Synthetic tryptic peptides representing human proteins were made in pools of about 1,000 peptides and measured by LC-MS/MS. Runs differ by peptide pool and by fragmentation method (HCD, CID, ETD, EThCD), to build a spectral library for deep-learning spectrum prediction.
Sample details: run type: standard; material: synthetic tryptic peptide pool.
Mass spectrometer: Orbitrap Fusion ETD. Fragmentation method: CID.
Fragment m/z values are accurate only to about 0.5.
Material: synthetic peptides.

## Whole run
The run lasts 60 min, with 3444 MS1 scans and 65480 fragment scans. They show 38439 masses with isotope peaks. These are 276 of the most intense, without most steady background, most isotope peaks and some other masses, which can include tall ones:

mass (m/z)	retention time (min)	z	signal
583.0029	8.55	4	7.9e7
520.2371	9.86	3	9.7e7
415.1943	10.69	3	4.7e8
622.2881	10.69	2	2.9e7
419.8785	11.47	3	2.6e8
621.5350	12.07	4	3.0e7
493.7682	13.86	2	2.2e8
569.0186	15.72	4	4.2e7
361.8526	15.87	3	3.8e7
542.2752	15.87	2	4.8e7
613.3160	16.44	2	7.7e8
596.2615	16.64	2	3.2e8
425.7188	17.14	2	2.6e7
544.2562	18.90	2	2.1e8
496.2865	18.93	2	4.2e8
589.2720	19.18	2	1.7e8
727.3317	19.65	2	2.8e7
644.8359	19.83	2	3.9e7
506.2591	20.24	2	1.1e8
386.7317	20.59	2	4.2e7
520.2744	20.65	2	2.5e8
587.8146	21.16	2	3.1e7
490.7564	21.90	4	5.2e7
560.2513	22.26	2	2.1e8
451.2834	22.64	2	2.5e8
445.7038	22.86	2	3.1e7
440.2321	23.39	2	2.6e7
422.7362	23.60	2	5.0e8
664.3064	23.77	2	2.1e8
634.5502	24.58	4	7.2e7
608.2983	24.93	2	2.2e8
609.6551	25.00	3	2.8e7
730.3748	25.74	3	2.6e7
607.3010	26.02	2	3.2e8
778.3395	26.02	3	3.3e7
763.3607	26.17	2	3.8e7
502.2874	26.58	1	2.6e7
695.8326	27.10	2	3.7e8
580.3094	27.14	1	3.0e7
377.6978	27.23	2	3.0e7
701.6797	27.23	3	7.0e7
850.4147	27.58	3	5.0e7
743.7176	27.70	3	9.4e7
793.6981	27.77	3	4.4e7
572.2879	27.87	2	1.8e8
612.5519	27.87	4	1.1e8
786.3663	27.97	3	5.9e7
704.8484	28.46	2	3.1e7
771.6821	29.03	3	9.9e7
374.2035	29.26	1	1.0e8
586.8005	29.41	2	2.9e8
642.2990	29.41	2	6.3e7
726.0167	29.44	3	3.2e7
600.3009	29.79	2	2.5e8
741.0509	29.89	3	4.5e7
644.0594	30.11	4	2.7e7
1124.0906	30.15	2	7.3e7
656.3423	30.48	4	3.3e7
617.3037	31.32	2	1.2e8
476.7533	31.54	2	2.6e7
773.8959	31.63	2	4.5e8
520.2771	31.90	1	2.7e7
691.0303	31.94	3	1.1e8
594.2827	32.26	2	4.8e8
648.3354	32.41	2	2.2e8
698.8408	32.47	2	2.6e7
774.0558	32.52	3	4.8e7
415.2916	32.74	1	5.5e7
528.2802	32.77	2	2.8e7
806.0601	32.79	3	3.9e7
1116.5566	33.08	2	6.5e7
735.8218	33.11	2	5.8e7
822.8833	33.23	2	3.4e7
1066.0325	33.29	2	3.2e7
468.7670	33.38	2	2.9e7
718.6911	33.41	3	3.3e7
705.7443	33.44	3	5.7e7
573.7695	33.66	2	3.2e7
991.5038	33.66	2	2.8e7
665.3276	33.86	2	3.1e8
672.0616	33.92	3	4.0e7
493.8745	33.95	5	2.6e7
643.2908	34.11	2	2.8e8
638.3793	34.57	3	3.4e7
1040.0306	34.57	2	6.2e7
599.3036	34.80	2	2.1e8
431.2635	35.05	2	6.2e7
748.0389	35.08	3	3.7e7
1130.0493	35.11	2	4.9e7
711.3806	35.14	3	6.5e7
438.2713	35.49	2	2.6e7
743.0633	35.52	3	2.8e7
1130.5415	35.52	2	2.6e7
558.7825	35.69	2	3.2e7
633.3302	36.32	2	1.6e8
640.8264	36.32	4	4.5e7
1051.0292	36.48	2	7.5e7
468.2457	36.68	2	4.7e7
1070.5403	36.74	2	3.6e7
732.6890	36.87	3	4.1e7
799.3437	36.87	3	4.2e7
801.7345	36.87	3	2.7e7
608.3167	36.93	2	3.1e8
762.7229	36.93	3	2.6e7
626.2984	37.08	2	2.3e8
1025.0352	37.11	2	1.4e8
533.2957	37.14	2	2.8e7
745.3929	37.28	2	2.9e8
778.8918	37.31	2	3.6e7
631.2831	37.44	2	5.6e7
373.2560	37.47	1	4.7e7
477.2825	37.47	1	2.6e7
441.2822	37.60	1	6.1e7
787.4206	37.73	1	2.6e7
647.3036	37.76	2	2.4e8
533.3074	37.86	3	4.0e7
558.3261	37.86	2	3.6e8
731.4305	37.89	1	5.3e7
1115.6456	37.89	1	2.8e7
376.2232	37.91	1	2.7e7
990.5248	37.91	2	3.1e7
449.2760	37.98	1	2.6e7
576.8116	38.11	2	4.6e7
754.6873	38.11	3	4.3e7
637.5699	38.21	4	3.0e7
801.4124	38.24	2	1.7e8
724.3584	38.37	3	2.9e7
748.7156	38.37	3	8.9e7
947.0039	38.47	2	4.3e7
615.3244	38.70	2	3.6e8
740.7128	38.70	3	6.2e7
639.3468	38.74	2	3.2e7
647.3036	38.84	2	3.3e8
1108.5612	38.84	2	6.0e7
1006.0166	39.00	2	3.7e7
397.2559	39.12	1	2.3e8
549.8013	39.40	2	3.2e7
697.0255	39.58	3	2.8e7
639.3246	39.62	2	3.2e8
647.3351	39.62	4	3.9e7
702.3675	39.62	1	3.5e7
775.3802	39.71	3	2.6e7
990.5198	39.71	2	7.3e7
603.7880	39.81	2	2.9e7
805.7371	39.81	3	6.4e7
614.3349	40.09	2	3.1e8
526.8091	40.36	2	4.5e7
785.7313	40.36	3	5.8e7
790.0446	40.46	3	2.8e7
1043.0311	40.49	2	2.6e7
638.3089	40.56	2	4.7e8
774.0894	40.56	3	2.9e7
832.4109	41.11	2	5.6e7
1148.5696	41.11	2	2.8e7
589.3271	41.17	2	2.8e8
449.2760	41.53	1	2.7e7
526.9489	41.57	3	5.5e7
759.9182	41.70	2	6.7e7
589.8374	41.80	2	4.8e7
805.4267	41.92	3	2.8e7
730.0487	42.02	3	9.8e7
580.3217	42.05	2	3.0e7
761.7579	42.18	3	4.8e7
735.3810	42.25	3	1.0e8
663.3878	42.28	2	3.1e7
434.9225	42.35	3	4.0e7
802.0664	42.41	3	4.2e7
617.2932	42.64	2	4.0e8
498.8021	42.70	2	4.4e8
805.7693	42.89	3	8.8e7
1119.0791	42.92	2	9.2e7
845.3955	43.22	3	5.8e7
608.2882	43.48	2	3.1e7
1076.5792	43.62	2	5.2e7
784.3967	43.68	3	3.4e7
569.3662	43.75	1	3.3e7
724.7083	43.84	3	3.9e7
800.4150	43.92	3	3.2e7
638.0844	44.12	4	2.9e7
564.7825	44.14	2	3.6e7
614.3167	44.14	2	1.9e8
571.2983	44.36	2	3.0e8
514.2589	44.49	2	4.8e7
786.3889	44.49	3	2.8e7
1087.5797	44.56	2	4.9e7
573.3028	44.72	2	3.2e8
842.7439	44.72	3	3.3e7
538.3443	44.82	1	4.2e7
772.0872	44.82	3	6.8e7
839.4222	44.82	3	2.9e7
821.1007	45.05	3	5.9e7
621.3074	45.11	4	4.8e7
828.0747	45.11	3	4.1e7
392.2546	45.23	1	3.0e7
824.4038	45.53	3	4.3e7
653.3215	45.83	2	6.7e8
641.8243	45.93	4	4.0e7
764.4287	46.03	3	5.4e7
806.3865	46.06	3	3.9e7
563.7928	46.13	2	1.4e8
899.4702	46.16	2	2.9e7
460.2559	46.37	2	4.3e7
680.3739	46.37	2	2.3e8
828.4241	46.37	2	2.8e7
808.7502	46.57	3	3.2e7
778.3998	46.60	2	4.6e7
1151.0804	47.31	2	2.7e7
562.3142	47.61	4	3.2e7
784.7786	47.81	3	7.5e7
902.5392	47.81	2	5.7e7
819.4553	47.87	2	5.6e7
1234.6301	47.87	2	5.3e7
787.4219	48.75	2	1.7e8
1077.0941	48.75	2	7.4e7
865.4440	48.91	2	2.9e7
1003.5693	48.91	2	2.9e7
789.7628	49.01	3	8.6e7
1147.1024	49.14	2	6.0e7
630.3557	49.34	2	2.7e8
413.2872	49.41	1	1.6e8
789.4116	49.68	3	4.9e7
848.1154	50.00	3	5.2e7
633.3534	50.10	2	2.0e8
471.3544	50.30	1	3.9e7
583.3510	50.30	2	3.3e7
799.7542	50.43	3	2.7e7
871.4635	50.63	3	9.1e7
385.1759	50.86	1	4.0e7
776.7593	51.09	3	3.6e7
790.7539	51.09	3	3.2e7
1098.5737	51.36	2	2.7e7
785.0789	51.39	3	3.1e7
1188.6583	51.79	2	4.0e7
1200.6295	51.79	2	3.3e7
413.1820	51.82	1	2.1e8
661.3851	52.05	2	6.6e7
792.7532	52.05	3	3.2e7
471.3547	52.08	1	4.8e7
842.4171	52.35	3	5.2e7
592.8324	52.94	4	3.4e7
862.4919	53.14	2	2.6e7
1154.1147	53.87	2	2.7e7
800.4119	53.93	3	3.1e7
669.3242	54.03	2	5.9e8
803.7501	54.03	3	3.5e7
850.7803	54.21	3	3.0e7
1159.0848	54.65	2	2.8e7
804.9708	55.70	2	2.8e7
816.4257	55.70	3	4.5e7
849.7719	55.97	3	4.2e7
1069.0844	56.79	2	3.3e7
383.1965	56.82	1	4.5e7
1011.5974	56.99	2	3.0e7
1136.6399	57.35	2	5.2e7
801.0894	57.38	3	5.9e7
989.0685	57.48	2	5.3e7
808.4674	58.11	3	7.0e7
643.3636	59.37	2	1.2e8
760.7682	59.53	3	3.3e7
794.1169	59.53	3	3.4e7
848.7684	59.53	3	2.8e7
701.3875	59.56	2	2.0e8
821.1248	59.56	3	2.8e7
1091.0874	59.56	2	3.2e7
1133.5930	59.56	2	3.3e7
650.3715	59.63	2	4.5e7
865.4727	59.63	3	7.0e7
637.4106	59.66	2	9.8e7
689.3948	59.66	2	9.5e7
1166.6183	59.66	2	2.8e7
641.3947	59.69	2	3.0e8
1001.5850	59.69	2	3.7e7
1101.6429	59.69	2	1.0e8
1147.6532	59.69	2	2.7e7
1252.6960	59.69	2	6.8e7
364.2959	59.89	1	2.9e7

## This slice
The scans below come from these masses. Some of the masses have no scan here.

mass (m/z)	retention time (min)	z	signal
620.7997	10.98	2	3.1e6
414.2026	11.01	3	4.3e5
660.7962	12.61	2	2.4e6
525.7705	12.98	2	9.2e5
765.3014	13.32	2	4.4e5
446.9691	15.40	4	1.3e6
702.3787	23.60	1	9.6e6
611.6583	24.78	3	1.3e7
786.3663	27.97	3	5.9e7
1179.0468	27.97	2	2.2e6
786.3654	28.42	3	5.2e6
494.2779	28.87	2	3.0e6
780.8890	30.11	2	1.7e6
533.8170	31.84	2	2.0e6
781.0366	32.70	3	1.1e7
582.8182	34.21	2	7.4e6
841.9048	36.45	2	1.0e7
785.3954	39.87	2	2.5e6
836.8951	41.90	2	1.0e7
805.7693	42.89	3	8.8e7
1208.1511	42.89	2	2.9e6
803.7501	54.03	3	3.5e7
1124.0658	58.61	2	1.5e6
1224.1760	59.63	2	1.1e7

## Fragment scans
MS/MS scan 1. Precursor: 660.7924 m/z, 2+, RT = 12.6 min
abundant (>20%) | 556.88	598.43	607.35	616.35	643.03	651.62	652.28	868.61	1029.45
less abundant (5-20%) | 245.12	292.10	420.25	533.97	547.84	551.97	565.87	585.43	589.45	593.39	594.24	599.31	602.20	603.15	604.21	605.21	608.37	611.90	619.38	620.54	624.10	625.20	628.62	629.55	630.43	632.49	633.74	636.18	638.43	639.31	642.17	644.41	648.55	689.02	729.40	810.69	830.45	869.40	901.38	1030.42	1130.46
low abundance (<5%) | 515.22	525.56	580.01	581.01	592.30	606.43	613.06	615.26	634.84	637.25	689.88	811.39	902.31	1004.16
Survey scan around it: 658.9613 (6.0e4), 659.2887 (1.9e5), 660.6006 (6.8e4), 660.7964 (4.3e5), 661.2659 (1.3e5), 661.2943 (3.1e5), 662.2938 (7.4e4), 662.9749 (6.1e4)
Peptide call: ASASGHMSTAQTTA (prob. 0.90)
Labelled peaks:
m/z 292.10: y(3)
m/z 420.25: y(4)
m/z 592.30: y(6)
m/z 642.17: b(7)
m/z 729.40: b(8)
m/z 830.45: b(9)
m/z 901.38: b(10)
m/z 1029.45: b(11)
m/z 1130.46: b(12)
m/z 565.87: b(12)²⁺
m/z 624.10: b(7)-H2O
m/z 616.35: b(13)²⁺ or y(13)-H2O²⁺
m/z 625.20: y(13)²⁺ or b(7)-NH3
m/z 651.62: prec-H2O²⁺
m/z 902.31: b(10) iso1
m/z 1030.42: b(11) iso1

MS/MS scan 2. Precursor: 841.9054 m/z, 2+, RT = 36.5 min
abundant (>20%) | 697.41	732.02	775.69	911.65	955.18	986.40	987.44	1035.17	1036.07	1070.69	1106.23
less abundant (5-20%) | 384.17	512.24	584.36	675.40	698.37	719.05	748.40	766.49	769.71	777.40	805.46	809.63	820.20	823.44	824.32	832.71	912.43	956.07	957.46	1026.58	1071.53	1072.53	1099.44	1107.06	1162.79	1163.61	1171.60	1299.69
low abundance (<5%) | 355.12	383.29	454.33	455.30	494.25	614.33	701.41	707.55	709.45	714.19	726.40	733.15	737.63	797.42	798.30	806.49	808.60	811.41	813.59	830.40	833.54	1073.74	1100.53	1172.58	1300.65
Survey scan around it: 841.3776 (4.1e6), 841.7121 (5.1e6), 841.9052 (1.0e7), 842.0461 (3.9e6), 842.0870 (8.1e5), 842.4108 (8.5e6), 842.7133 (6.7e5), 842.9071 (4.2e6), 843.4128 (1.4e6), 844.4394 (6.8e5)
Peptide call: NRLAEIPYDVQYSD (prob. 0.99)
Labelled peaks:
m/z 512.24: y(4)
m/z 726.40: y(6)
m/z 986.40: y(8)
m/z 1099.44: y(9)
m/z 455.30: b(4)
m/z 584.36: b(5)
m/z 697.41: b(6)
m/z 957.46: b(8)
m/z 1072.53: b(9)
m/z 1171.60: b(10)
m/z 1299.69: b(11)
m/z 732.02: b(12)²⁺
m/z 775.69: b(13)²⁺
m/z 494.25: y(4)-H2O
m/z 777.40: b(7)-NH3
m/z 766.49: a(7) or b(13)-H2O²⁺
m/z 832.71: prec-H2O²⁺
m/z 698.37: b(6) iso1
m/z 987.44: y(8) iso1
m/z 1100.53: y(9) iso1
m/z 1172.58: b(10) iso1
m/z 1300.65: b(11) iso1

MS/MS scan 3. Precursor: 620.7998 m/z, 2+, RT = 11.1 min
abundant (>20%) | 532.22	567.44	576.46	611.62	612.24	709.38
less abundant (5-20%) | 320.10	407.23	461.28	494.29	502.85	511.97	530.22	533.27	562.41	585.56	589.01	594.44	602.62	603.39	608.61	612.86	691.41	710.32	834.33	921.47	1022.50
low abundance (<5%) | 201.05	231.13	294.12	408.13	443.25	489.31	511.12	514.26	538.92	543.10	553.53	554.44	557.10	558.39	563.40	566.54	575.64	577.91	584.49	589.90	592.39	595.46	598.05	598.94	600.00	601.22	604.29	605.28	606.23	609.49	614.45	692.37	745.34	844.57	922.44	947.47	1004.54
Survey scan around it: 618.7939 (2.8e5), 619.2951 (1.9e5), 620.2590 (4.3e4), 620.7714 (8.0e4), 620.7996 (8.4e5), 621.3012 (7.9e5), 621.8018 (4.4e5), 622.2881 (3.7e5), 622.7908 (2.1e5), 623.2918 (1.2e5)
Peptide call: RHLSQSPDTEA (prob. 0.99)
Labelled peaks:
m/z 320.10: y(3)
m/z 532.22: y(5)
m/z 834.33: y(8)
m/z 947.47: y(9)
m/z 294.12: b(2)
m/z 407.23: b(3)
m/z 494.29: b(4)
m/z 709.38: b(6)
m/z 921.47: b(8)
m/z 1022.50: b(9)
m/z 511.97: b(9)²⁺
m/z 576.46: b(10)²⁺
m/z 201.05: y(2)-H2O
m/z 514.26: y(5)-H2O
m/z 601.22: y(6)-H2O
m/z 691.41: b(6)-H2O
m/z 1004.54: b(9)-H2O
m/z 502.85: b(9)-H2O²⁺
m/z 567.44: b(10)-H2O²⁺
m/z 594.44: a(5)
m/z 611.62: prec-H2O²⁺
m/z 408.13: b(3) iso1
m/z 533.27: y(5) iso1
m/z 710.32: b(6) iso1
m/z 922.44: b(8) iso1

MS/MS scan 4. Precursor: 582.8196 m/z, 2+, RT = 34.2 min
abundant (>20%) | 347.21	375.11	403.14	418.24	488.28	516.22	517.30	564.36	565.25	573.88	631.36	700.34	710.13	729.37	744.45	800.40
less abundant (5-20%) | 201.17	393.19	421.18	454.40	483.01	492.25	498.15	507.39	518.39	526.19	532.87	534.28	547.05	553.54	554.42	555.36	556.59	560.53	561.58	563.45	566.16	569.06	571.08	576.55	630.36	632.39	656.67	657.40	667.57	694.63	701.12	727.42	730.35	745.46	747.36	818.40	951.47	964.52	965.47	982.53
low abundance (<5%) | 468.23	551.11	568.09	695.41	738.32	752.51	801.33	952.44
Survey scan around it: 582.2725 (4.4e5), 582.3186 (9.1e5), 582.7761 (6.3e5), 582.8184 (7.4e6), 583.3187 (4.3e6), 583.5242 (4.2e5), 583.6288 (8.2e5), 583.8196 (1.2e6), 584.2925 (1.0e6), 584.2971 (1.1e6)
Peptide call: EAGYINVASLK (prob. 0.99)
Labelled peaks:
m/z 347.21: y(3)
m/z 418.24: y(4)
m/z 517.30: y(5)
m/z 631.36: y(6)
m/z 744.45: y(7)
m/z 454.40: y(8)²⁺
m/z 964.52: y(9)
m/z 483.01: y(9)²⁺
m/z 201.17: b(2)
m/z 421.18: b(4)
m/z 534.28: b(5)
m/z 747.36: b(7)
m/z 818.40: b(8)
m/z 727.42: y(7)-NH3
m/z 403.14: b(4)-H2O
m/z 516.22: b(5)-H2O
m/z 630.36: b(6)-H2O
m/z 729.37: b(7)-H2O
m/z 800.40: b(8)-H2O
m/z 393.19: a(4)
m/z 573.88: prec-H2O²⁺
m/z 632.39: y(6) iso1
m/z 745.46: y(7) iso1
m/z 965.47: y(9) iso1

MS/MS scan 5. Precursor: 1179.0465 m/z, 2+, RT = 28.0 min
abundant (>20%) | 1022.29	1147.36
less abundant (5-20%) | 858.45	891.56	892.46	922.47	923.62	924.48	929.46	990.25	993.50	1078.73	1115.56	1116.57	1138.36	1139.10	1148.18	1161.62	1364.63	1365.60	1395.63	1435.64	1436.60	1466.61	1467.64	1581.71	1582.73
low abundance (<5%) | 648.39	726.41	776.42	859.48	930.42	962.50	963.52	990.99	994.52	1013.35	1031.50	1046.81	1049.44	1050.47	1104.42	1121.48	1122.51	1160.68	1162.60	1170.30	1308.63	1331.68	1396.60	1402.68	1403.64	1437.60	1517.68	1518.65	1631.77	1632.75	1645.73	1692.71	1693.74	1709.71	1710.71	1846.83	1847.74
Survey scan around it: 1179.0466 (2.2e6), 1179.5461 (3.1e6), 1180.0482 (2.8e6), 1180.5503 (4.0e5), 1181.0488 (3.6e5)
Peptide call: SNLPVHQDASEGEAPVQM(ox)EFR (prob. 0.99)
Labelled peaks:
m/z 726.41: y(5)
m/z 922.47: y(7)
m/z 993.50: y(8)
m/z 1122.51: y(9)
m/z 1308.63: y(11)
m/z 1395.63: y(12)
m/z 1466.61: y(13)
m/z 1581.71: y(14)
m/z 1709.71: y(15)
m/z 1846.83: y(16)
m/z 1022.29: y(18)²⁺
m/z 1078.73: y(19)²⁺
m/z 648.39: b(6)
m/z 776.42: b(7)
m/z 891.56: b(8)
m/z 962.50: b(9)
m/z 1049.44: b(10)
m/z 1364.63: b(13)
m/z 1435.64: b(14)
m/z 1631.77: b(16)
m/z 1692.71: y(15)-NH3
m/z 1031.50: b(10)-H2O
m/z 1160.68: b(11)-H2O
m/z 892.46: b(8) iso1
m/z 963.52: b(9) iso1
m/z 994.52: y(8) iso1
m/z 1365.60: b(13) iso1
m/z 1396.60: y(12) iso1
m/z 1436.60: b(14) iso1
m/z 1467.64: y(13) iso1
m/z 1582.73: y(14) iso1
m/z 1632.75: b(16) iso1
m/z 1693.74: y(15)-NH3 iso1
m/z 1710.71: y(15) iso1
m/z 1847.74: y(16) iso1

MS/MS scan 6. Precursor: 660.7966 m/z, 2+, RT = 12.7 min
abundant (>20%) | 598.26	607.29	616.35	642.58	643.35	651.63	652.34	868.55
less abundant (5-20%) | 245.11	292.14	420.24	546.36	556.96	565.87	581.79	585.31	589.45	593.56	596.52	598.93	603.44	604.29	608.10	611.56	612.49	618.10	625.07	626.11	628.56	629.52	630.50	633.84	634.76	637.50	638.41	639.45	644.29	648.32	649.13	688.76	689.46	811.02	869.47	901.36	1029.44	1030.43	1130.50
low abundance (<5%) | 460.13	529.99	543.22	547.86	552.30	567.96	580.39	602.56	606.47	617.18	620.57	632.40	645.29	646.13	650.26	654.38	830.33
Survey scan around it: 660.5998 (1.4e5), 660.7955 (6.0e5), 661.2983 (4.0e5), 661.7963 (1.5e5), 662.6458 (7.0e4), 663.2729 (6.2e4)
The same precursor as scan 1 and at about the same time. Recurring here: scan 1's b(9), b(10), b(11), b(12), b(12)²⁺, y(3) and y(4).
Peptide call: ASASGHMSTAQTTA (prob. 0.99)
Labelled peaks:
m/z 292.14: y(3)
m/z 420.24: y(4)
m/z 546.36: y(11)²⁺
m/z 581.79: y(12)²⁺
m/z 830.33: b(9)
m/z 901.36: b(10)
m/z 1029.44: b(11)
m/z 1130.50: b(12)
m/z 565.87: b(12)²⁺
m/z 616.35: b(13)²⁺ or y(13)-H2O²⁺
m/z 651.63: prec-H2O²⁺
m/z 1030.43: b(11) iso1

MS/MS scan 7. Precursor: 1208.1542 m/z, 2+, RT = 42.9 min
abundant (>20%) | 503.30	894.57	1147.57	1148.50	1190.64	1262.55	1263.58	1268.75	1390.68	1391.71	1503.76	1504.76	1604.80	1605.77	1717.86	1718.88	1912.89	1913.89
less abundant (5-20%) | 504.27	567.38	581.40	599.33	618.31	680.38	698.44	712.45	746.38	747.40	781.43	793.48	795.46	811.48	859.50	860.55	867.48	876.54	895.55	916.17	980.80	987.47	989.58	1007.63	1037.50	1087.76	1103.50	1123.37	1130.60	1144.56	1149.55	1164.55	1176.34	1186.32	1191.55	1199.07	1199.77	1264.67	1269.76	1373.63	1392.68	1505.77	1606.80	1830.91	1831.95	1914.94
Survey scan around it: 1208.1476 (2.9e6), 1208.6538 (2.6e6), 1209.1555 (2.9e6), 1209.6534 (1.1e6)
Peptide call: VAATLEILTLKDC(cam)QIQDSQLR (prob. 0.99)
Labelled peaks:
m/z 503.30: y(4)
m/z 618.31: y(5)
m/z 746.38: y(6)
m/z 859.50: y(7)
m/z 987.47: y(8)
m/z 1147.57: y(9)
m/z 1262.55: y(10)
m/z 1390.68: y(11)
m/z 1503.76: y(12)
m/z 1604.80: y(13)
m/z 1717.86: y(14)
m/z 1830.91: y(15)
m/z 916.17: y(15)²⁺
m/z 980.80: y(16)²⁺
m/z 1087.76: y(18)²⁺
m/z 1123.37: y(19)²⁺
m/z 698.44: b(7)
m/z 811.48: b(8)
m/z 1268.75: b(12)
m/z 1912.89: b(17)
m/z 1130.60: y(9)-NH3
m/z 1373.63: y(11)-NH3
m/z 567.38: b(6)-H2O
m/z 680.38: b(7)-H2O
m/z 793.48: b(8)-H2O
m/z 894.57: b(9)-H2O
m/z 1007.63: b(10)-H2O
m/z 1199.07: prec-H2O²⁺
m/z 504.27: y(4) iso1
m/z 747.40: y(6) iso1
m/z 860.55: y(7) iso1
m/z 895.55: b(9)-H2O iso1
m/z 1148.50: y(9) iso1
m/z 1263.58: y(10) iso1
m/z 1269.76: b(12) iso1
m/z 1391.71: y(11) iso1
m/z 1504.76: y(12) iso1
m/z 1605.77: y(13) iso1
m/z 1718.88: y(14) iso1
m/z 1831.95: y(15) iso1
m/z 1913.89: b(17) iso1

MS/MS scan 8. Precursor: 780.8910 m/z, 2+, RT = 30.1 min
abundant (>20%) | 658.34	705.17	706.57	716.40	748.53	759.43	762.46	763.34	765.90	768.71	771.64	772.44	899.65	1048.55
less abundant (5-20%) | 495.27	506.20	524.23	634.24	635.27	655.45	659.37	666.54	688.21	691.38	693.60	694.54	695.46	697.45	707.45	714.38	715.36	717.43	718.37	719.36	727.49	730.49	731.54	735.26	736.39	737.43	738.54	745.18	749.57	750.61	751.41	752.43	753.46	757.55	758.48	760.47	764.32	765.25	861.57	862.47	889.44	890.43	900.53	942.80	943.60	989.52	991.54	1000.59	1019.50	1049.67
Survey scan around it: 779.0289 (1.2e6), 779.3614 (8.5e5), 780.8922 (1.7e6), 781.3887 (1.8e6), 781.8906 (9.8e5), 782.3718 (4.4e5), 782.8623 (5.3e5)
Peptide call: GQLTIGADAVEAQC(cam)K (prob. 0.35); or RKDLGAPEGMGSGSKA (prob. 0.10)
Labelled peaks, taking the likeliest candidate:
m/z 506.20: y(4)
m/z 635.27: y(5)
m/z 991.54: y(9)
m/z 1048.55: y(10)
m/z 495.27: b(5)-H2O
m/z 771.64: prec-H2O²⁺
m/z 1049.67: y(10) iso1

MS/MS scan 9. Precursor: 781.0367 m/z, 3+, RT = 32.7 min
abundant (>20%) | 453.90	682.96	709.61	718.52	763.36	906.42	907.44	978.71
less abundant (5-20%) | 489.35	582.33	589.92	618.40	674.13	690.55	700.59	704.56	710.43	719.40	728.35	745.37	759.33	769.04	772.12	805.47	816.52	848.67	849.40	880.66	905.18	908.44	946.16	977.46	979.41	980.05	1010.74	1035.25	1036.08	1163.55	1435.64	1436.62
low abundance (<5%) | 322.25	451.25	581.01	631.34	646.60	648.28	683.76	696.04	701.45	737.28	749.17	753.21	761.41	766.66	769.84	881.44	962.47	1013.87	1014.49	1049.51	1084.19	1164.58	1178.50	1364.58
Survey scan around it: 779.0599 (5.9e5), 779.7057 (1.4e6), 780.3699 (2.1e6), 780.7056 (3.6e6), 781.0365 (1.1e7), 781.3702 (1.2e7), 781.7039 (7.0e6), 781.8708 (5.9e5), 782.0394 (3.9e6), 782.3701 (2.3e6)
Compared with scan 5, the neutral mass is about 15.99 Da lighter. The peaks in common include that scan's b(6), b(9), b(10), b(13) and b(14). Moved by the same mass, divided by the ion's charge: that scan's y(7) to 906.42, y(8) to 977.46, y(18)²⁺ to 1013.87.
Peptide call: SNLPVHQDASEGEAPVQMEFR (prob. 0.99)
Labelled peaks:
m/z 322.25: y(2)
m/z 451.25: y(3)
m/z 906.42: y(7)
m/z 453.90: y(7)²⁺
m/z 977.46: y(8)
m/z 489.35: y(8)²⁺
m/z 1163.55: y(10)
m/z 690.55: y(12)²⁺
m/z 1013.87: y(18)²⁺
m/z 648.28: b(6)
m/z 962.47: b(9)
m/z 1049.51: b(10)
m/z 1178.50: b(11)
m/z 589.92: b(11)²⁺
m/z 618.40: b(12)²⁺
m/z 1364.58: b(13)
m/z 682.96: b(13)²⁺
m/z 1435.64: b(14)
m/z 718.52: b(14)²⁺
m/z 816.52: b(16)²⁺
m/z 880.66: b(17)²⁺
m/z 946.16: b(18)²⁺
m/z 1010.74: b(19)²⁺
m/z 1084.19: b(20)²⁺
m/z 631.34: b(6)-NH3
m/z 759.33: b(7)-NH3
m/z 709.61: b(14)-H2O²⁺
m/z 582.33: y(4) or y(10)²⁺
m/z 907.44: y(7) iso1
m/z 1164.58: y(10) iso1
m/z 1436.62: b(14) iso1

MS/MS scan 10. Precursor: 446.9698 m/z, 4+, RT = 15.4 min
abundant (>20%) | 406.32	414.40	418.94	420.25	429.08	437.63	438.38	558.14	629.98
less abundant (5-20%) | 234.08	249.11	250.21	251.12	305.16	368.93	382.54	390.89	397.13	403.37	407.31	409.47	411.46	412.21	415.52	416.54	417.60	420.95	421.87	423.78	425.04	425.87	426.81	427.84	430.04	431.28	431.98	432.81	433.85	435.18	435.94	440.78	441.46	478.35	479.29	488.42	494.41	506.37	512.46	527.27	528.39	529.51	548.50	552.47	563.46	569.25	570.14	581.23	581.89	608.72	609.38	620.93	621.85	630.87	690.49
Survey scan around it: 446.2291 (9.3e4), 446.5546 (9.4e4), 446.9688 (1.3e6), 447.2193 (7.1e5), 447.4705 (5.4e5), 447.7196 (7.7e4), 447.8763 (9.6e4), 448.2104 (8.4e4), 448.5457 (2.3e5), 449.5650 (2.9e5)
Peptide call: LHYIPGHHTC(cam)YTASK (prob. 0.99)
Labelled peaks:
m/z 234.08: y(2)
m/z 305.16: y(3)
m/z 406.32: y(4)
m/z 569.25: y(5)
m/z 581.23: y(10)²⁺
m/z 629.98: y(11)²⁺
m/z 251.12: b(2)
m/z 414.40: b(3)
m/z 527.27: b(4)
m/z 478.35: b(8)²⁺
m/z 608.72: b(10)²⁺
m/z 690.49: b(11)²⁺
m/z 407.31: y(4) iso1

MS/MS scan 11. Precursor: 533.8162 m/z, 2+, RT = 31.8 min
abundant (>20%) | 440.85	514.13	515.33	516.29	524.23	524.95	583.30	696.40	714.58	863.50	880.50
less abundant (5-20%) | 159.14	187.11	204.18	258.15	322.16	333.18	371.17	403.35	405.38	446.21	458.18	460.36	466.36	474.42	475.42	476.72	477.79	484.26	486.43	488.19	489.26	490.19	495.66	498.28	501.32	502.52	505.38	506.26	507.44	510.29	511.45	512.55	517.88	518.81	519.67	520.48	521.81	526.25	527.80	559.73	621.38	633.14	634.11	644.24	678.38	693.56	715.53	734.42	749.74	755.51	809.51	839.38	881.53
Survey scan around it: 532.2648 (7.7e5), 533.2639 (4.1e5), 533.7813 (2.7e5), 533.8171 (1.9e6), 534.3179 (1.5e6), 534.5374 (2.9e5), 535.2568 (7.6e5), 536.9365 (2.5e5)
Peptide call: SVALLHLEGK (prob. 0.99)
Labelled peaks:
m/z 204.18: y(2)
m/z 333.18: y(3)
m/z 446.21: y(4)
m/z 583.30: y(5)
m/z 696.40: y(6)
m/z 809.51: y(7)
m/z 405.38: y(7)²⁺
m/z 880.50: y(8)
m/z 440.85: y(8)²⁺
m/z 187.11: b(2)
m/z 258.15: b(3)
m/z 371.17: b(4)
m/z 484.26: b(5)
m/z 621.38: b(6)
m/z 734.42: b(7)
m/z 863.50: b(8)
m/z 678.38: y(6)-H2O
m/z 466.36: b(5)-H2O
m/z 159.14: a(2)
m/z 524.95: prec-H2O²⁺
m/z 881.53: y(8) iso1

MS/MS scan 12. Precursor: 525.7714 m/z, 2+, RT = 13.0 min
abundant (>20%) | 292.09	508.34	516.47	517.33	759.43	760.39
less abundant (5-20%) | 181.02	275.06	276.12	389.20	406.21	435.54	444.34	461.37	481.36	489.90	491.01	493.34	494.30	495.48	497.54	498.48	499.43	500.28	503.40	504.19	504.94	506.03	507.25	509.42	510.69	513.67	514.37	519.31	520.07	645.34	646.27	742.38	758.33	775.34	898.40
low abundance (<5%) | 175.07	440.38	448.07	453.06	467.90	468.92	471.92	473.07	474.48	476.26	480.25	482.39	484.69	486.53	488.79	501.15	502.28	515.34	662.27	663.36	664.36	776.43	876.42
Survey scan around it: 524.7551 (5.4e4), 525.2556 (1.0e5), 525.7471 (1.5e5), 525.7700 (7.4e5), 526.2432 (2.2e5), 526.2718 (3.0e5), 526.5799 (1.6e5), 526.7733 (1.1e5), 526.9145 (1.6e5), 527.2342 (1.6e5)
Peptide call: YQNQQITR (prob. 0.99)
Labelled peaks:
m/z 175.07: y(1)
m/z 276.12: y(2)
m/z 389.20: y(3)
m/z 645.34: y(5)
m/z 759.43: y(6)
m/z 444.34: y(7)²⁺
m/z 292.09: b(2)
m/z 406.21: b(3)
m/z 662.27: b(5)
m/z 775.34: b(6)
m/z 876.42: b(7)
m/z 742.38: y(6)-NH3
m/z 275.06: b(2)-NH3
m/z 758.33: b(6)-NH3
m/z 516.47: prec-H2O²⁺
m/z 646.27: y(5) iso1
m/z 760.39: y(6) iso1
m/z 776.43: b(6) iso1

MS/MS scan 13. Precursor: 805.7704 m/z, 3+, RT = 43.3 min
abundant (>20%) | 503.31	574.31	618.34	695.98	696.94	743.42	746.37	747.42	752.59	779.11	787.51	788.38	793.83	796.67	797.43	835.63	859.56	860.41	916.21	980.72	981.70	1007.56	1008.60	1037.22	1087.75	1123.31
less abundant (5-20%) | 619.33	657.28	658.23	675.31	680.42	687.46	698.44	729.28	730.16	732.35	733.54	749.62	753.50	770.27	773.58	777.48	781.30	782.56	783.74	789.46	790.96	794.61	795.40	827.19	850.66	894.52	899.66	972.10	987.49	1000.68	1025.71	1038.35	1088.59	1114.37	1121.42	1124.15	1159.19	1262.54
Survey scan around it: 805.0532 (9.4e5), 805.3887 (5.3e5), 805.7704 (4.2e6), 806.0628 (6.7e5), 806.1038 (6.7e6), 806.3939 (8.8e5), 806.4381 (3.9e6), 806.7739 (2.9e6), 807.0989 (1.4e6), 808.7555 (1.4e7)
The same neutral mass as scan 7, in a different charge state and at about the same time. The peaks in common include scan 7's y(5), y(6), y(8), y(10), y(15)²⁺, y(16)²⁺, y(18)²⁺ and y(19)²⁺.
Peptide call: VAATLEILTLKDC(cam)QIQDSQLR (prob. 0.99)
Labelled peaks:
m/z 503.31: y(4)
m/z 618.34: y(5)
m/z 746.37: y(6)
m/z 987.49: y(8)
m/z 1262.54: y(10)
m/z 695.98: y(11)²⁺
m/z 752.59: y(12)²⁺
m/z 916.21: y(15)²⁺
m/z 980.72: y(16)²⁺
m/z 1037.22: y(17)²⁺
m/z 1087.75: y(18)²⁺
m/z 1123.31: y(19)²⁺
m/z 698.44: b(7)
m/z 1025.71: b(10)
m/z 779.11: b(14)²⁺
m/z 835.63: b(15)²⁺
m/z 899.66: b(16)²⁺
m/z 1000.68: b(18)²⁺
m/z 1121.42: b(20)²⁺
m/z 680.42: b(7)-H2O
m/z 894.52: b(9)-H2O
m/z 859.56: y(7) or y(14)²⁺
m/z 619.33: y(5) iso1
m/z 747.42: y(6) iso1

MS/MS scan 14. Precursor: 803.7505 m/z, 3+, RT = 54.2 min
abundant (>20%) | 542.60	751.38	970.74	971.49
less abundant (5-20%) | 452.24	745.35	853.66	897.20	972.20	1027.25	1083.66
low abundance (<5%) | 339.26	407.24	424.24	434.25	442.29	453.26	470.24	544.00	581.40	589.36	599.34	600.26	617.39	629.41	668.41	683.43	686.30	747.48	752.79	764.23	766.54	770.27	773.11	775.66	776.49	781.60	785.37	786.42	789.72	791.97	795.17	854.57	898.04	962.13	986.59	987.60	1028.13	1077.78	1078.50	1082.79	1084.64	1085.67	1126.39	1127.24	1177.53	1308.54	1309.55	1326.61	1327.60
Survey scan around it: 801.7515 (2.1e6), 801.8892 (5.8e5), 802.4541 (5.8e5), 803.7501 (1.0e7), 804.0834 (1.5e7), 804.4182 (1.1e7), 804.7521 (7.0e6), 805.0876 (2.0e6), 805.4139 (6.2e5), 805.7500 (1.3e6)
Peptide call: TGPTIFSPFC(cam)SMPPLFPTVGKK (prob. 0.90)
Labelled peaks:
m/z 629.41: y(6)
m/z 776.49: y(7)
m/z 986.59: y(9)
m/z 1083.66: y(10)
m/z 542.60: y(10)²⁺
m/z 853.66: y(15)²⁺
m/z 897.20: y(16)²⁺
m/z 970.74: y(17)²⁺
m/z 1027.25: y(18)²⁺
m/z 1077.78: y(19)²⁺
m/z 1126.39: y(20)²⁺
m/z 751.38: y(20)³⁺
m/z 770.27: y(21)³⁺
m/z 470.24: b(5)
m/z 617.39: b(6)
m/z 1326.61: b(12)
m/z 745.35: y(20)-H2O³⁺
m/z 339.26: b(4)-H2O
m/z 452.24: b(5)-H2O
m/z 1308.54: b(12)-H2O
m/z 453.26: b(5)-H2O iso1
m/z 987.60: y(9) iso1
m/z 1084.64: y(10) iso1
m/z 1309.55: b(12)-H2O iso1
m/z 1327.60: b(12) iso1

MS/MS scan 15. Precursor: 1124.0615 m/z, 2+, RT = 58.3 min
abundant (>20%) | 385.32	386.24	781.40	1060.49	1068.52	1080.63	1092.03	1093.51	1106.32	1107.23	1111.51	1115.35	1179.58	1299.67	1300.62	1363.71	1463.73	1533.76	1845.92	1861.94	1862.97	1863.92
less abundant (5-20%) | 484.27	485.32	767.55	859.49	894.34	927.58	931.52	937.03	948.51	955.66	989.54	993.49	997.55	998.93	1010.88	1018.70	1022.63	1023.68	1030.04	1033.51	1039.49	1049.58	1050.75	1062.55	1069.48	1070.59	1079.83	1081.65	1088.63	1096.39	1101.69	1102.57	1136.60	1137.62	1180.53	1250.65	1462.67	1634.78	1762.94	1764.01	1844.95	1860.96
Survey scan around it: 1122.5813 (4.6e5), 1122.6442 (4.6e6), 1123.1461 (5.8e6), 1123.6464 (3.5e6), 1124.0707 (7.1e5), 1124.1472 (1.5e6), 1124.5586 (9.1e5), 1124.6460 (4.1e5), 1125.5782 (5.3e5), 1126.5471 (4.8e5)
Peptide call: SGLELLTAYYNQLC(cam)FLDAR (prob. 0.99)
Labelled peaks:
m/z 781.40: y(6)
m/z 894.34: y(7)
m/z 1022.63: y(8)
m/z 1136.60: y(9)
m/z 1299.67: y(10)
m/z 1462.67: y(11)
m/z 1533.76: y(12)
m/z 1634.78: y(13)
m/z 1860.96: y(15)
m/z 1080.63: y(18)²⁺
m/z 948.51: b(9)
m/z 1111.51: b(10)
m/z 1093.51: b(10)-H2O
m/z 767.55: b(8)-H2O or y(12)²⁺
m/z 1115.35: prec-H2O²⁺
m/z 1023.68: y(8) iso1
m/z 1137.62: y(9) iso1
m/z 1300.62: y(10) iso1

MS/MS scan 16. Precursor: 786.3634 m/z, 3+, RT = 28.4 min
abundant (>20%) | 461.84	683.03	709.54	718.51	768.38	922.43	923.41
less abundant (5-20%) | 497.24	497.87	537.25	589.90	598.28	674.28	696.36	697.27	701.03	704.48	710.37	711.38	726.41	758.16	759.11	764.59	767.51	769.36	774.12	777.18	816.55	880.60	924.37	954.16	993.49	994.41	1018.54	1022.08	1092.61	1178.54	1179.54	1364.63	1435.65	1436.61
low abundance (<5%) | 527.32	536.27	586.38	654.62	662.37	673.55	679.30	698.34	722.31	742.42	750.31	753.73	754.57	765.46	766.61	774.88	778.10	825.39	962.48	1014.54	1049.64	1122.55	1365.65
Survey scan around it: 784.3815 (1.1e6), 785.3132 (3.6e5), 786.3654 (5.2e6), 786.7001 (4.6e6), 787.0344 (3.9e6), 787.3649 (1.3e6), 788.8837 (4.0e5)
Same neutral mass as scan 5, at another charge and at about the same time. The peaks in common include scan 5's b(10), b(13), b(14), y(5), y(7), y(8), y(9) and y(18)²⁺.
Peptide call: SNLPVHQDASEGEAPVQM(ox)EFR (prob. 0.99)
Labelled peaks:
m/z 598.28: y(4)
m/z 726.41: y(5)
m/z 825.39: y(6)
m/z 922.43: y(7)
m/z 461.84: y(7)²⁺
m/z 993.49: y(8)
m/z 497.24: y(8)²⁺
m/z 1122.55: y(9)
m/z 1179.54: y(10)
m/z 1022.08: y(18)²⁺
m/z 962.48: b(9)
m/z 1049.64: b(10)
m/z 1178.54: b(11)
m/z 589.90: b(11)²⁺
m/z 1364.63: b(13)
m/z 683.03: b(13)²⁺
m/z 1435.65: b(14)
m/z 718.51: b(14)²⁺
m/z 816.55: b(16)²⁺
m/z 880.60: b(17)²⁺
m/z 954.16: b(18)²⁺
m/z 1018.54: b(19)²⁺
m/z 709.54: b(14)-H2O²⁺
m/z 923.41: y(7) iso1
m/z 994.41: y(8) iso1
m/z 1365.65: b(13) iso1
m/z 1436.61: b(14) iso1

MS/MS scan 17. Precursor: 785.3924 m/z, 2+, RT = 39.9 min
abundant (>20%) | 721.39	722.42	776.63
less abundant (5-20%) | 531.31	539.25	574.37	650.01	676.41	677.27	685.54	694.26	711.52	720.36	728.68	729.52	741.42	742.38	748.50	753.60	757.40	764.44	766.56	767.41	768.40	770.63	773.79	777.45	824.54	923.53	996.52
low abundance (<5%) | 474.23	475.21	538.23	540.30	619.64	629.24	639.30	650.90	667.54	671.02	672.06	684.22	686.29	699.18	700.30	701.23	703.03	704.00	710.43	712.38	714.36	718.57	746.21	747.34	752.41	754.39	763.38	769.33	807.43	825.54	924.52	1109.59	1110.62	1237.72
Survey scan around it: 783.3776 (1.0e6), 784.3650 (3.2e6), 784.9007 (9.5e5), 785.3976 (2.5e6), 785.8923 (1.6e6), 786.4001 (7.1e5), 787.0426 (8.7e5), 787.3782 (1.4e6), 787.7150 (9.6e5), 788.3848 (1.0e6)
Peptide call: EAMEWVIHKLNAE (prob. 0.99)
Labelled peaks:
m/z 574.37: y(5)
m/z 711.52: y(6)
m/z 824.54: y(7)
m/z 923.53: y(8)
m/z 1109.59: y(9)
m/z 996.52: b(8)
m/z 1237.72: b(10)
m/z 629.24: b(5)-H2O
m/z 776.63: prec-H2O²⁺
m/z 712.38: y(6) iso1
m/z 825.54: y(7) iso1
m/z 924.52: y(8) iso1
m/z 1110.62: y(9) iso1

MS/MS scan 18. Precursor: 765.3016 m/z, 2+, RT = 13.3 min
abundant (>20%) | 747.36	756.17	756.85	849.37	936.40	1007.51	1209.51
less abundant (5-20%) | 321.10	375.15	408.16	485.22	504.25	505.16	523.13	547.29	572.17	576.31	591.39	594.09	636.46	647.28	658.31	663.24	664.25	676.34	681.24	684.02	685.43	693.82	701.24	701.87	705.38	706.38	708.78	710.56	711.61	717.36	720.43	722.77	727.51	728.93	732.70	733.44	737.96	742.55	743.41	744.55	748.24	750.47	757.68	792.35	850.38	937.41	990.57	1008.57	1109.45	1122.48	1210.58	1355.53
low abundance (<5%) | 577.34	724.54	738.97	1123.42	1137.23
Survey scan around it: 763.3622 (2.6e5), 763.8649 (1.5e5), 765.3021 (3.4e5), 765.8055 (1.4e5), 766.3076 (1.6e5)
Peptide call: C(cam)C(cam)SDASGSNSESLR (prob. 0.99)
Labelled peaks:
m/z 375.15: y(3)
m/z 504.25: y(4)
m/z 591.39: y(5)
m/z 705.38: y(6)
m/z 792.35: y(7)
m/z 849.37: y(8)
m/z 936.40: y(9)
m/z 1007.51: y(10)
m/z 1122.48: y(11)
m/z 1209.51: y(12)
m/z 685.43: y(13)²⁺
m/z 321.10: b(2)
m/z 408.16: b(3)
m/z 523.13: b(4)
m/z 594.09: b(5)
m/z 681.24: b(6)
m/z 1355.53: b(13)
m/z 990.57: y(10)-NH3
m/z 676.34: y(13)-H2O²⁺
m/z 663.24: b(6)-H2O
m/z 756.17: prec-H2O²⁺
m/z 706.38: y(6) iso1
m/z 850.38: y(8) iso1
m/z 937.41: y(9) iso1
m/z 1008.57: y(10) iso1
m/z 1123.42: y(11) iso1
m/z 1210.58: y(12) iso1

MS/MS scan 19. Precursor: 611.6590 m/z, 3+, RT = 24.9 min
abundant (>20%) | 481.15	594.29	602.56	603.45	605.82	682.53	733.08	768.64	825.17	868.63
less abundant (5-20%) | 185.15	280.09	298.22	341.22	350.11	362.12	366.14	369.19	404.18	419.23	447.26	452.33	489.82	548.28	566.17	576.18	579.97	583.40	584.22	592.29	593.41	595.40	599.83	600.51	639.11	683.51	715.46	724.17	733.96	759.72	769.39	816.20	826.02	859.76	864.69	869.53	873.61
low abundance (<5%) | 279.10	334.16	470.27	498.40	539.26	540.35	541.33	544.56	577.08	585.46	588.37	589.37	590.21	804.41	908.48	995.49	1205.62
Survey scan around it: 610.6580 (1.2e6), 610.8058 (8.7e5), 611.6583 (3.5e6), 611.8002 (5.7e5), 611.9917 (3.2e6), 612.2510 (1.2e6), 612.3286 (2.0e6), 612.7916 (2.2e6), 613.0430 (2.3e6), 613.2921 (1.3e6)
Peptide call: ALLATFGSSFLISAC(cam)FK (prob. 0.85); or ALIKISQNKYALSC(cam)SH (prob. 0.05)
Labelled peaks, taking the likeliest candidate:
m/z 682.53: y(12)²⁺
m/z 733.08: y(13)²⁺
m/z 768.64: y(14)²⁺
m/z 825.17: y(15)²⁺
m/z 185.15: b(2)
m/z 298.22: b(3)
m/z 369.19: b(4)
m/z 470.27: b(5)
m/z 995.49: b(10)
m/z 498.40: b(10)²⁺
m/z 594.29: y(5)-H2O
m/z 599.83: y(11)-H2O²⁺
m/z 816.20: y(15)-H2O²⁺
m/z 280.09: b(3)-H2O
m/z 452.33: b(5)-H2O
m/z 602.56: b(12)-H2O²⁺
m/z 341.22: a(4)
m/z 589.37: a(6)
m/z 759.72: y(14)-H2O²⁺ or y(14)-NH3²⁺
m/z 605.82: prec-H2O³⁺
m/z 595.40: y(5)-H2O iso1

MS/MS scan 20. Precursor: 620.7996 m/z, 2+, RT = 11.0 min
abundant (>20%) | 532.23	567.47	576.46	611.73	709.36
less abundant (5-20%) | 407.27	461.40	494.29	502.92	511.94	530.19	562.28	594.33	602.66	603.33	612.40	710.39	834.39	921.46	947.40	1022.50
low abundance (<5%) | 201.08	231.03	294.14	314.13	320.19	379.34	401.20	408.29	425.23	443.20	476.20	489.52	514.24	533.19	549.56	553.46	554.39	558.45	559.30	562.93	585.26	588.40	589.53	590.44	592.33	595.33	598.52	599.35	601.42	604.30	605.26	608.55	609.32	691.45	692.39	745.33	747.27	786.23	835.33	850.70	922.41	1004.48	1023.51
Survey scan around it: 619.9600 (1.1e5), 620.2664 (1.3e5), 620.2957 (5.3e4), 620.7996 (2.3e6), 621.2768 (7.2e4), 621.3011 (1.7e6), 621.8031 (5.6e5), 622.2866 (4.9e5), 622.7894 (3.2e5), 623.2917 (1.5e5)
The same precursor as scan 3 and at about the same time. Shared peaks include that scan's b(8), b(9), b(9)²⁺, b(10)²⁺, y(3), y(5), y(8) and y(9).
Peptide call: RHLSQSPDTEA (prob. 0.99)
Labelled peaks:
m/z 320.19: y(3)
m/z 532.23: y(5)
m/z 747.27: y(7)
m/z 834.39: y(8)
m/z 947.40: y(9)
m/z 294.14: b(2)
m/z 407.27: b(3)
m/z 494.29: b(4)
m/z 709.36: b(6)
m/z 921.46: b(8)
m/z 461.40: b(8)²⁺
m/z 1022.50: b(9)
m/z 511.94: b(9)²⁺
m/z 576.46: b(10)²⁺
m/z 201.08: y(2)-H2O
m/z 514.24: y(5)-H2O
m/z 691.45: b(6)-H2O
m/z 1004.48: b(9)-H2O
m/z 502.92: b(9)-H2O²⁺
m/z 567.47: b(10)-H2O²⁺
m/z 594.33: a(5)
m/z 611.73: prec-H2O²⁺
m/z 408.29: b(3) iso1
m/z 533.19: y(5) iso1
m/z 710.39: b(6) iso1
m/z 835.33: y(8) iso1
m/z 922.41: b(8) iso1
m/z 1023.51: b(9) iso1

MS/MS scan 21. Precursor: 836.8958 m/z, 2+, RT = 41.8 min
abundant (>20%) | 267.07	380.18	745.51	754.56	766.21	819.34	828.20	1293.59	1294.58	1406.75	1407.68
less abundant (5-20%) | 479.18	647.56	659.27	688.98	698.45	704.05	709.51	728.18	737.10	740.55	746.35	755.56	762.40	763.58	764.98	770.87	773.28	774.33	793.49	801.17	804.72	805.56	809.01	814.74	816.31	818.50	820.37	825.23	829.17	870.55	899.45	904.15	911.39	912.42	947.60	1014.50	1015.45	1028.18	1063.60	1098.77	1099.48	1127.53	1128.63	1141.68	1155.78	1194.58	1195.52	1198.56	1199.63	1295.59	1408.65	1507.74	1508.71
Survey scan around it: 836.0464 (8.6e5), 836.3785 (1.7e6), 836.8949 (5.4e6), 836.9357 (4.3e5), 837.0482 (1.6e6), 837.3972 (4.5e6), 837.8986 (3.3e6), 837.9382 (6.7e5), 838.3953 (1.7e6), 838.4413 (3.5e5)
Peptide call: MSAGQALDHPWVITM(ox) (prob. 0.99)
Labelled peaks:
m/z 267.07: y(2)
m/z 380.18: y(3)
m/z 479.18: y(4)
m/z 762.40: y(6)
m/z 899.45: y(7)
m/z 1014.50: y(8)
m/z 1127.53: y(9)
m/z 1198.56: y(10)
m/z 659.27: b(7)
m/z 774.33: b(8)
m/z 911.39: b(9)
m/z 1194.58: b(11)
m/z 1293.59: b(12)
m/z 1406.75: b(13)
m/z 704.05: b(13)²⁺
m/z 1507.74: b(14)
m/z 754.56: b(14)²⁺
m/z 828.20: prec-H2O²⁺
m/z 763.58: y(6) iso1
m/z 912.42: b(9) iso1
m/z 1015.45: y(8) iso1
m/z 1128.63: y(9) iso1
m/z 1195.52: b(11) iso1
m/z 1199.63: y(10) iso1
m/z 1294.58: b(12) iso1
m/z 1407.68: b(13) iso1
m/z 1508.71: b(14) iso1

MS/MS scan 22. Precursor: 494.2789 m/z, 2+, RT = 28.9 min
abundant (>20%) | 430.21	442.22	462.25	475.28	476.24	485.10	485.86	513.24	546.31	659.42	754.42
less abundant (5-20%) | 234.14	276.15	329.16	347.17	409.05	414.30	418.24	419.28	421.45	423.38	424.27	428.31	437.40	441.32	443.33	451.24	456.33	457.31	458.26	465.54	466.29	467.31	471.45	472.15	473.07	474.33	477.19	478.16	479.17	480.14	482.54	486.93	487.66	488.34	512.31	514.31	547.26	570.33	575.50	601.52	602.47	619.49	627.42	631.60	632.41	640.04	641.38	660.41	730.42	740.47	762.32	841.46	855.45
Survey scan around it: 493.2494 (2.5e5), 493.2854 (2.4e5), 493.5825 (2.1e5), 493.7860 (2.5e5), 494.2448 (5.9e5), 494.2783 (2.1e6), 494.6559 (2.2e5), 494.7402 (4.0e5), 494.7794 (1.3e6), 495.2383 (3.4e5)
Peptide call: GAEALAGALSK (prob. 0.99)
Labelled peaks:
m/z 234.14: y(2)
m/z 347.17: y(3)
m/z 418.24: y(4)
m/z 475.28: y(5)
m/z 546.31: y(6)
m/z 659.42: y(7)
m/z 730.42: y(8)
m/z 430.21: y(9)²⁺
m/z 329.16: b(4)
m/z 442.22: b(5)
m/z 513.24: b(6)
m/z 570.33: b(7)
m/z 754.42: b(9)
m/z 841.46: b(10)
m/z 458.26: y(5)-NH3
m/z 424.27: b(5)-H2O
m/z 641.38: b(8) or y(7)-H2O
m/z 485.10: prec-H2O²⁺
m/z 443.33: b(5) iso1
m/z 514.31: b(6) iso1
m/z 547.26: y(6) iso1
m/z 660.41: y(7) iso1

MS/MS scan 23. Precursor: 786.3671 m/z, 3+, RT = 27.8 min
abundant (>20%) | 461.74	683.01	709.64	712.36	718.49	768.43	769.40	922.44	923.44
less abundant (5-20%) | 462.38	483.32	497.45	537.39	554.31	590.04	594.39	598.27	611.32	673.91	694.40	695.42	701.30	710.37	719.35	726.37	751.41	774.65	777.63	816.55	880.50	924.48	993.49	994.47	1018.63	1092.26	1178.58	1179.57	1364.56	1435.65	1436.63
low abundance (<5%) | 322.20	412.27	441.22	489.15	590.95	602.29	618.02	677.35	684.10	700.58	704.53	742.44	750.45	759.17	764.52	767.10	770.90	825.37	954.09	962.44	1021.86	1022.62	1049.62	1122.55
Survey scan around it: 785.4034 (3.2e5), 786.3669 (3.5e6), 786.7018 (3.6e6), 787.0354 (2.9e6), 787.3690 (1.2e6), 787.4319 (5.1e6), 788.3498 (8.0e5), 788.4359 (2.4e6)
The same neutral mass as scan 5, in a different charge state and at about the same time. Recurring here: scan 5's b(9), b(10), b(13), b(14), y(5), y(7), y(8) and y(9).
Peptide call: SNLPVHQDASEGEAPVQM(ox)EFR (prob. 0.99)
Labelled peaks:
m/z 322.20: y(2)
m/z 598.27: y(4)
m/z 726.37: y(5)
m/z 825.37: y(6)
m/z 922.44: y(7)
m/z 461.74: y(7)²⁺
m/z 993.49: y(8)
m/z 497.45: y(8)²⁺
m/z 1122.55: y(9)
m/z 1179.57: y(10)
m/z 412.27: b(4)
m/z 962.44: b(9)
m/z 1049.62: b(10)
m/z 1178.58: b(11)
m/z 1364.56: b(13)
m/z 683.01: b(13)²⁺
m/z 1435.65: b(14)
m/z 718.49: b(14)²⁺
m/z 767.10: b(15)²⁺
m/z 816.55: b(16)²⁺
m/z 880.50: b(17)²⁺
m/z 954.09: b(18)²⁺
m/z 1018.63: b(19)²⁺
m/z 1092.26: b(20)²⁺
m/z 483.32: a(5)
m/z 923.44: y(7) iso1
m/z 994.47: y(8) iso1
m/z 1436.63: b(14) iso1

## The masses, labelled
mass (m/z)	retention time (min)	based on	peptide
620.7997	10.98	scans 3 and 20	RHLSQSPDTEA
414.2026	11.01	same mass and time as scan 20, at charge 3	RHLSQSPDTEA
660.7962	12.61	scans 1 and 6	ASASGHMSTAQTTA
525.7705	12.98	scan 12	YQNQQITR
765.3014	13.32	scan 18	C(cam)C(cam)SDASGSNSESLR
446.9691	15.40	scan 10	LHYIPGHHTC(cam)YTASK
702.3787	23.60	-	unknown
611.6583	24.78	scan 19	ALLATFGSSFLISAC(cam)FK
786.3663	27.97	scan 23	SNLPVHQDASEGEAPVQM(ox)EFR
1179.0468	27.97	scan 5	SNLPVHQDASEGEAPVQM(ox)EFR
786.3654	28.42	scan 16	SNLPVHQDASEGEAPVQM(ox)EFR
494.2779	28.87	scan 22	GAEALAGALSK
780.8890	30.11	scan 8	GQLTIGADAVEAQC(cam)K (only a guess)
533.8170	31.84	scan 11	SVALLHLEGK
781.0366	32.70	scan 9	SNLPVHQDASEGEAPVQMEFR
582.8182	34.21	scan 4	EAGYINVASLK
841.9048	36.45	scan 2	NRLAEIPYDVQYSD
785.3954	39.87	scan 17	EAMEWVIHKLNAE
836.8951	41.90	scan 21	MSAGQALDHPWVITM(ox)
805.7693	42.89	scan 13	VAATLEILTLKDC(cam)QIQDSQLR
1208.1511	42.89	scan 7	VAATLEILTLKDC(cam)QIQDSQLR
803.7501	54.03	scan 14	TGPTIFSPFC(cam)SMPPLFPTVGKK
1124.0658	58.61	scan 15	SGLELLTAYYNQLC(cam)FLDAR
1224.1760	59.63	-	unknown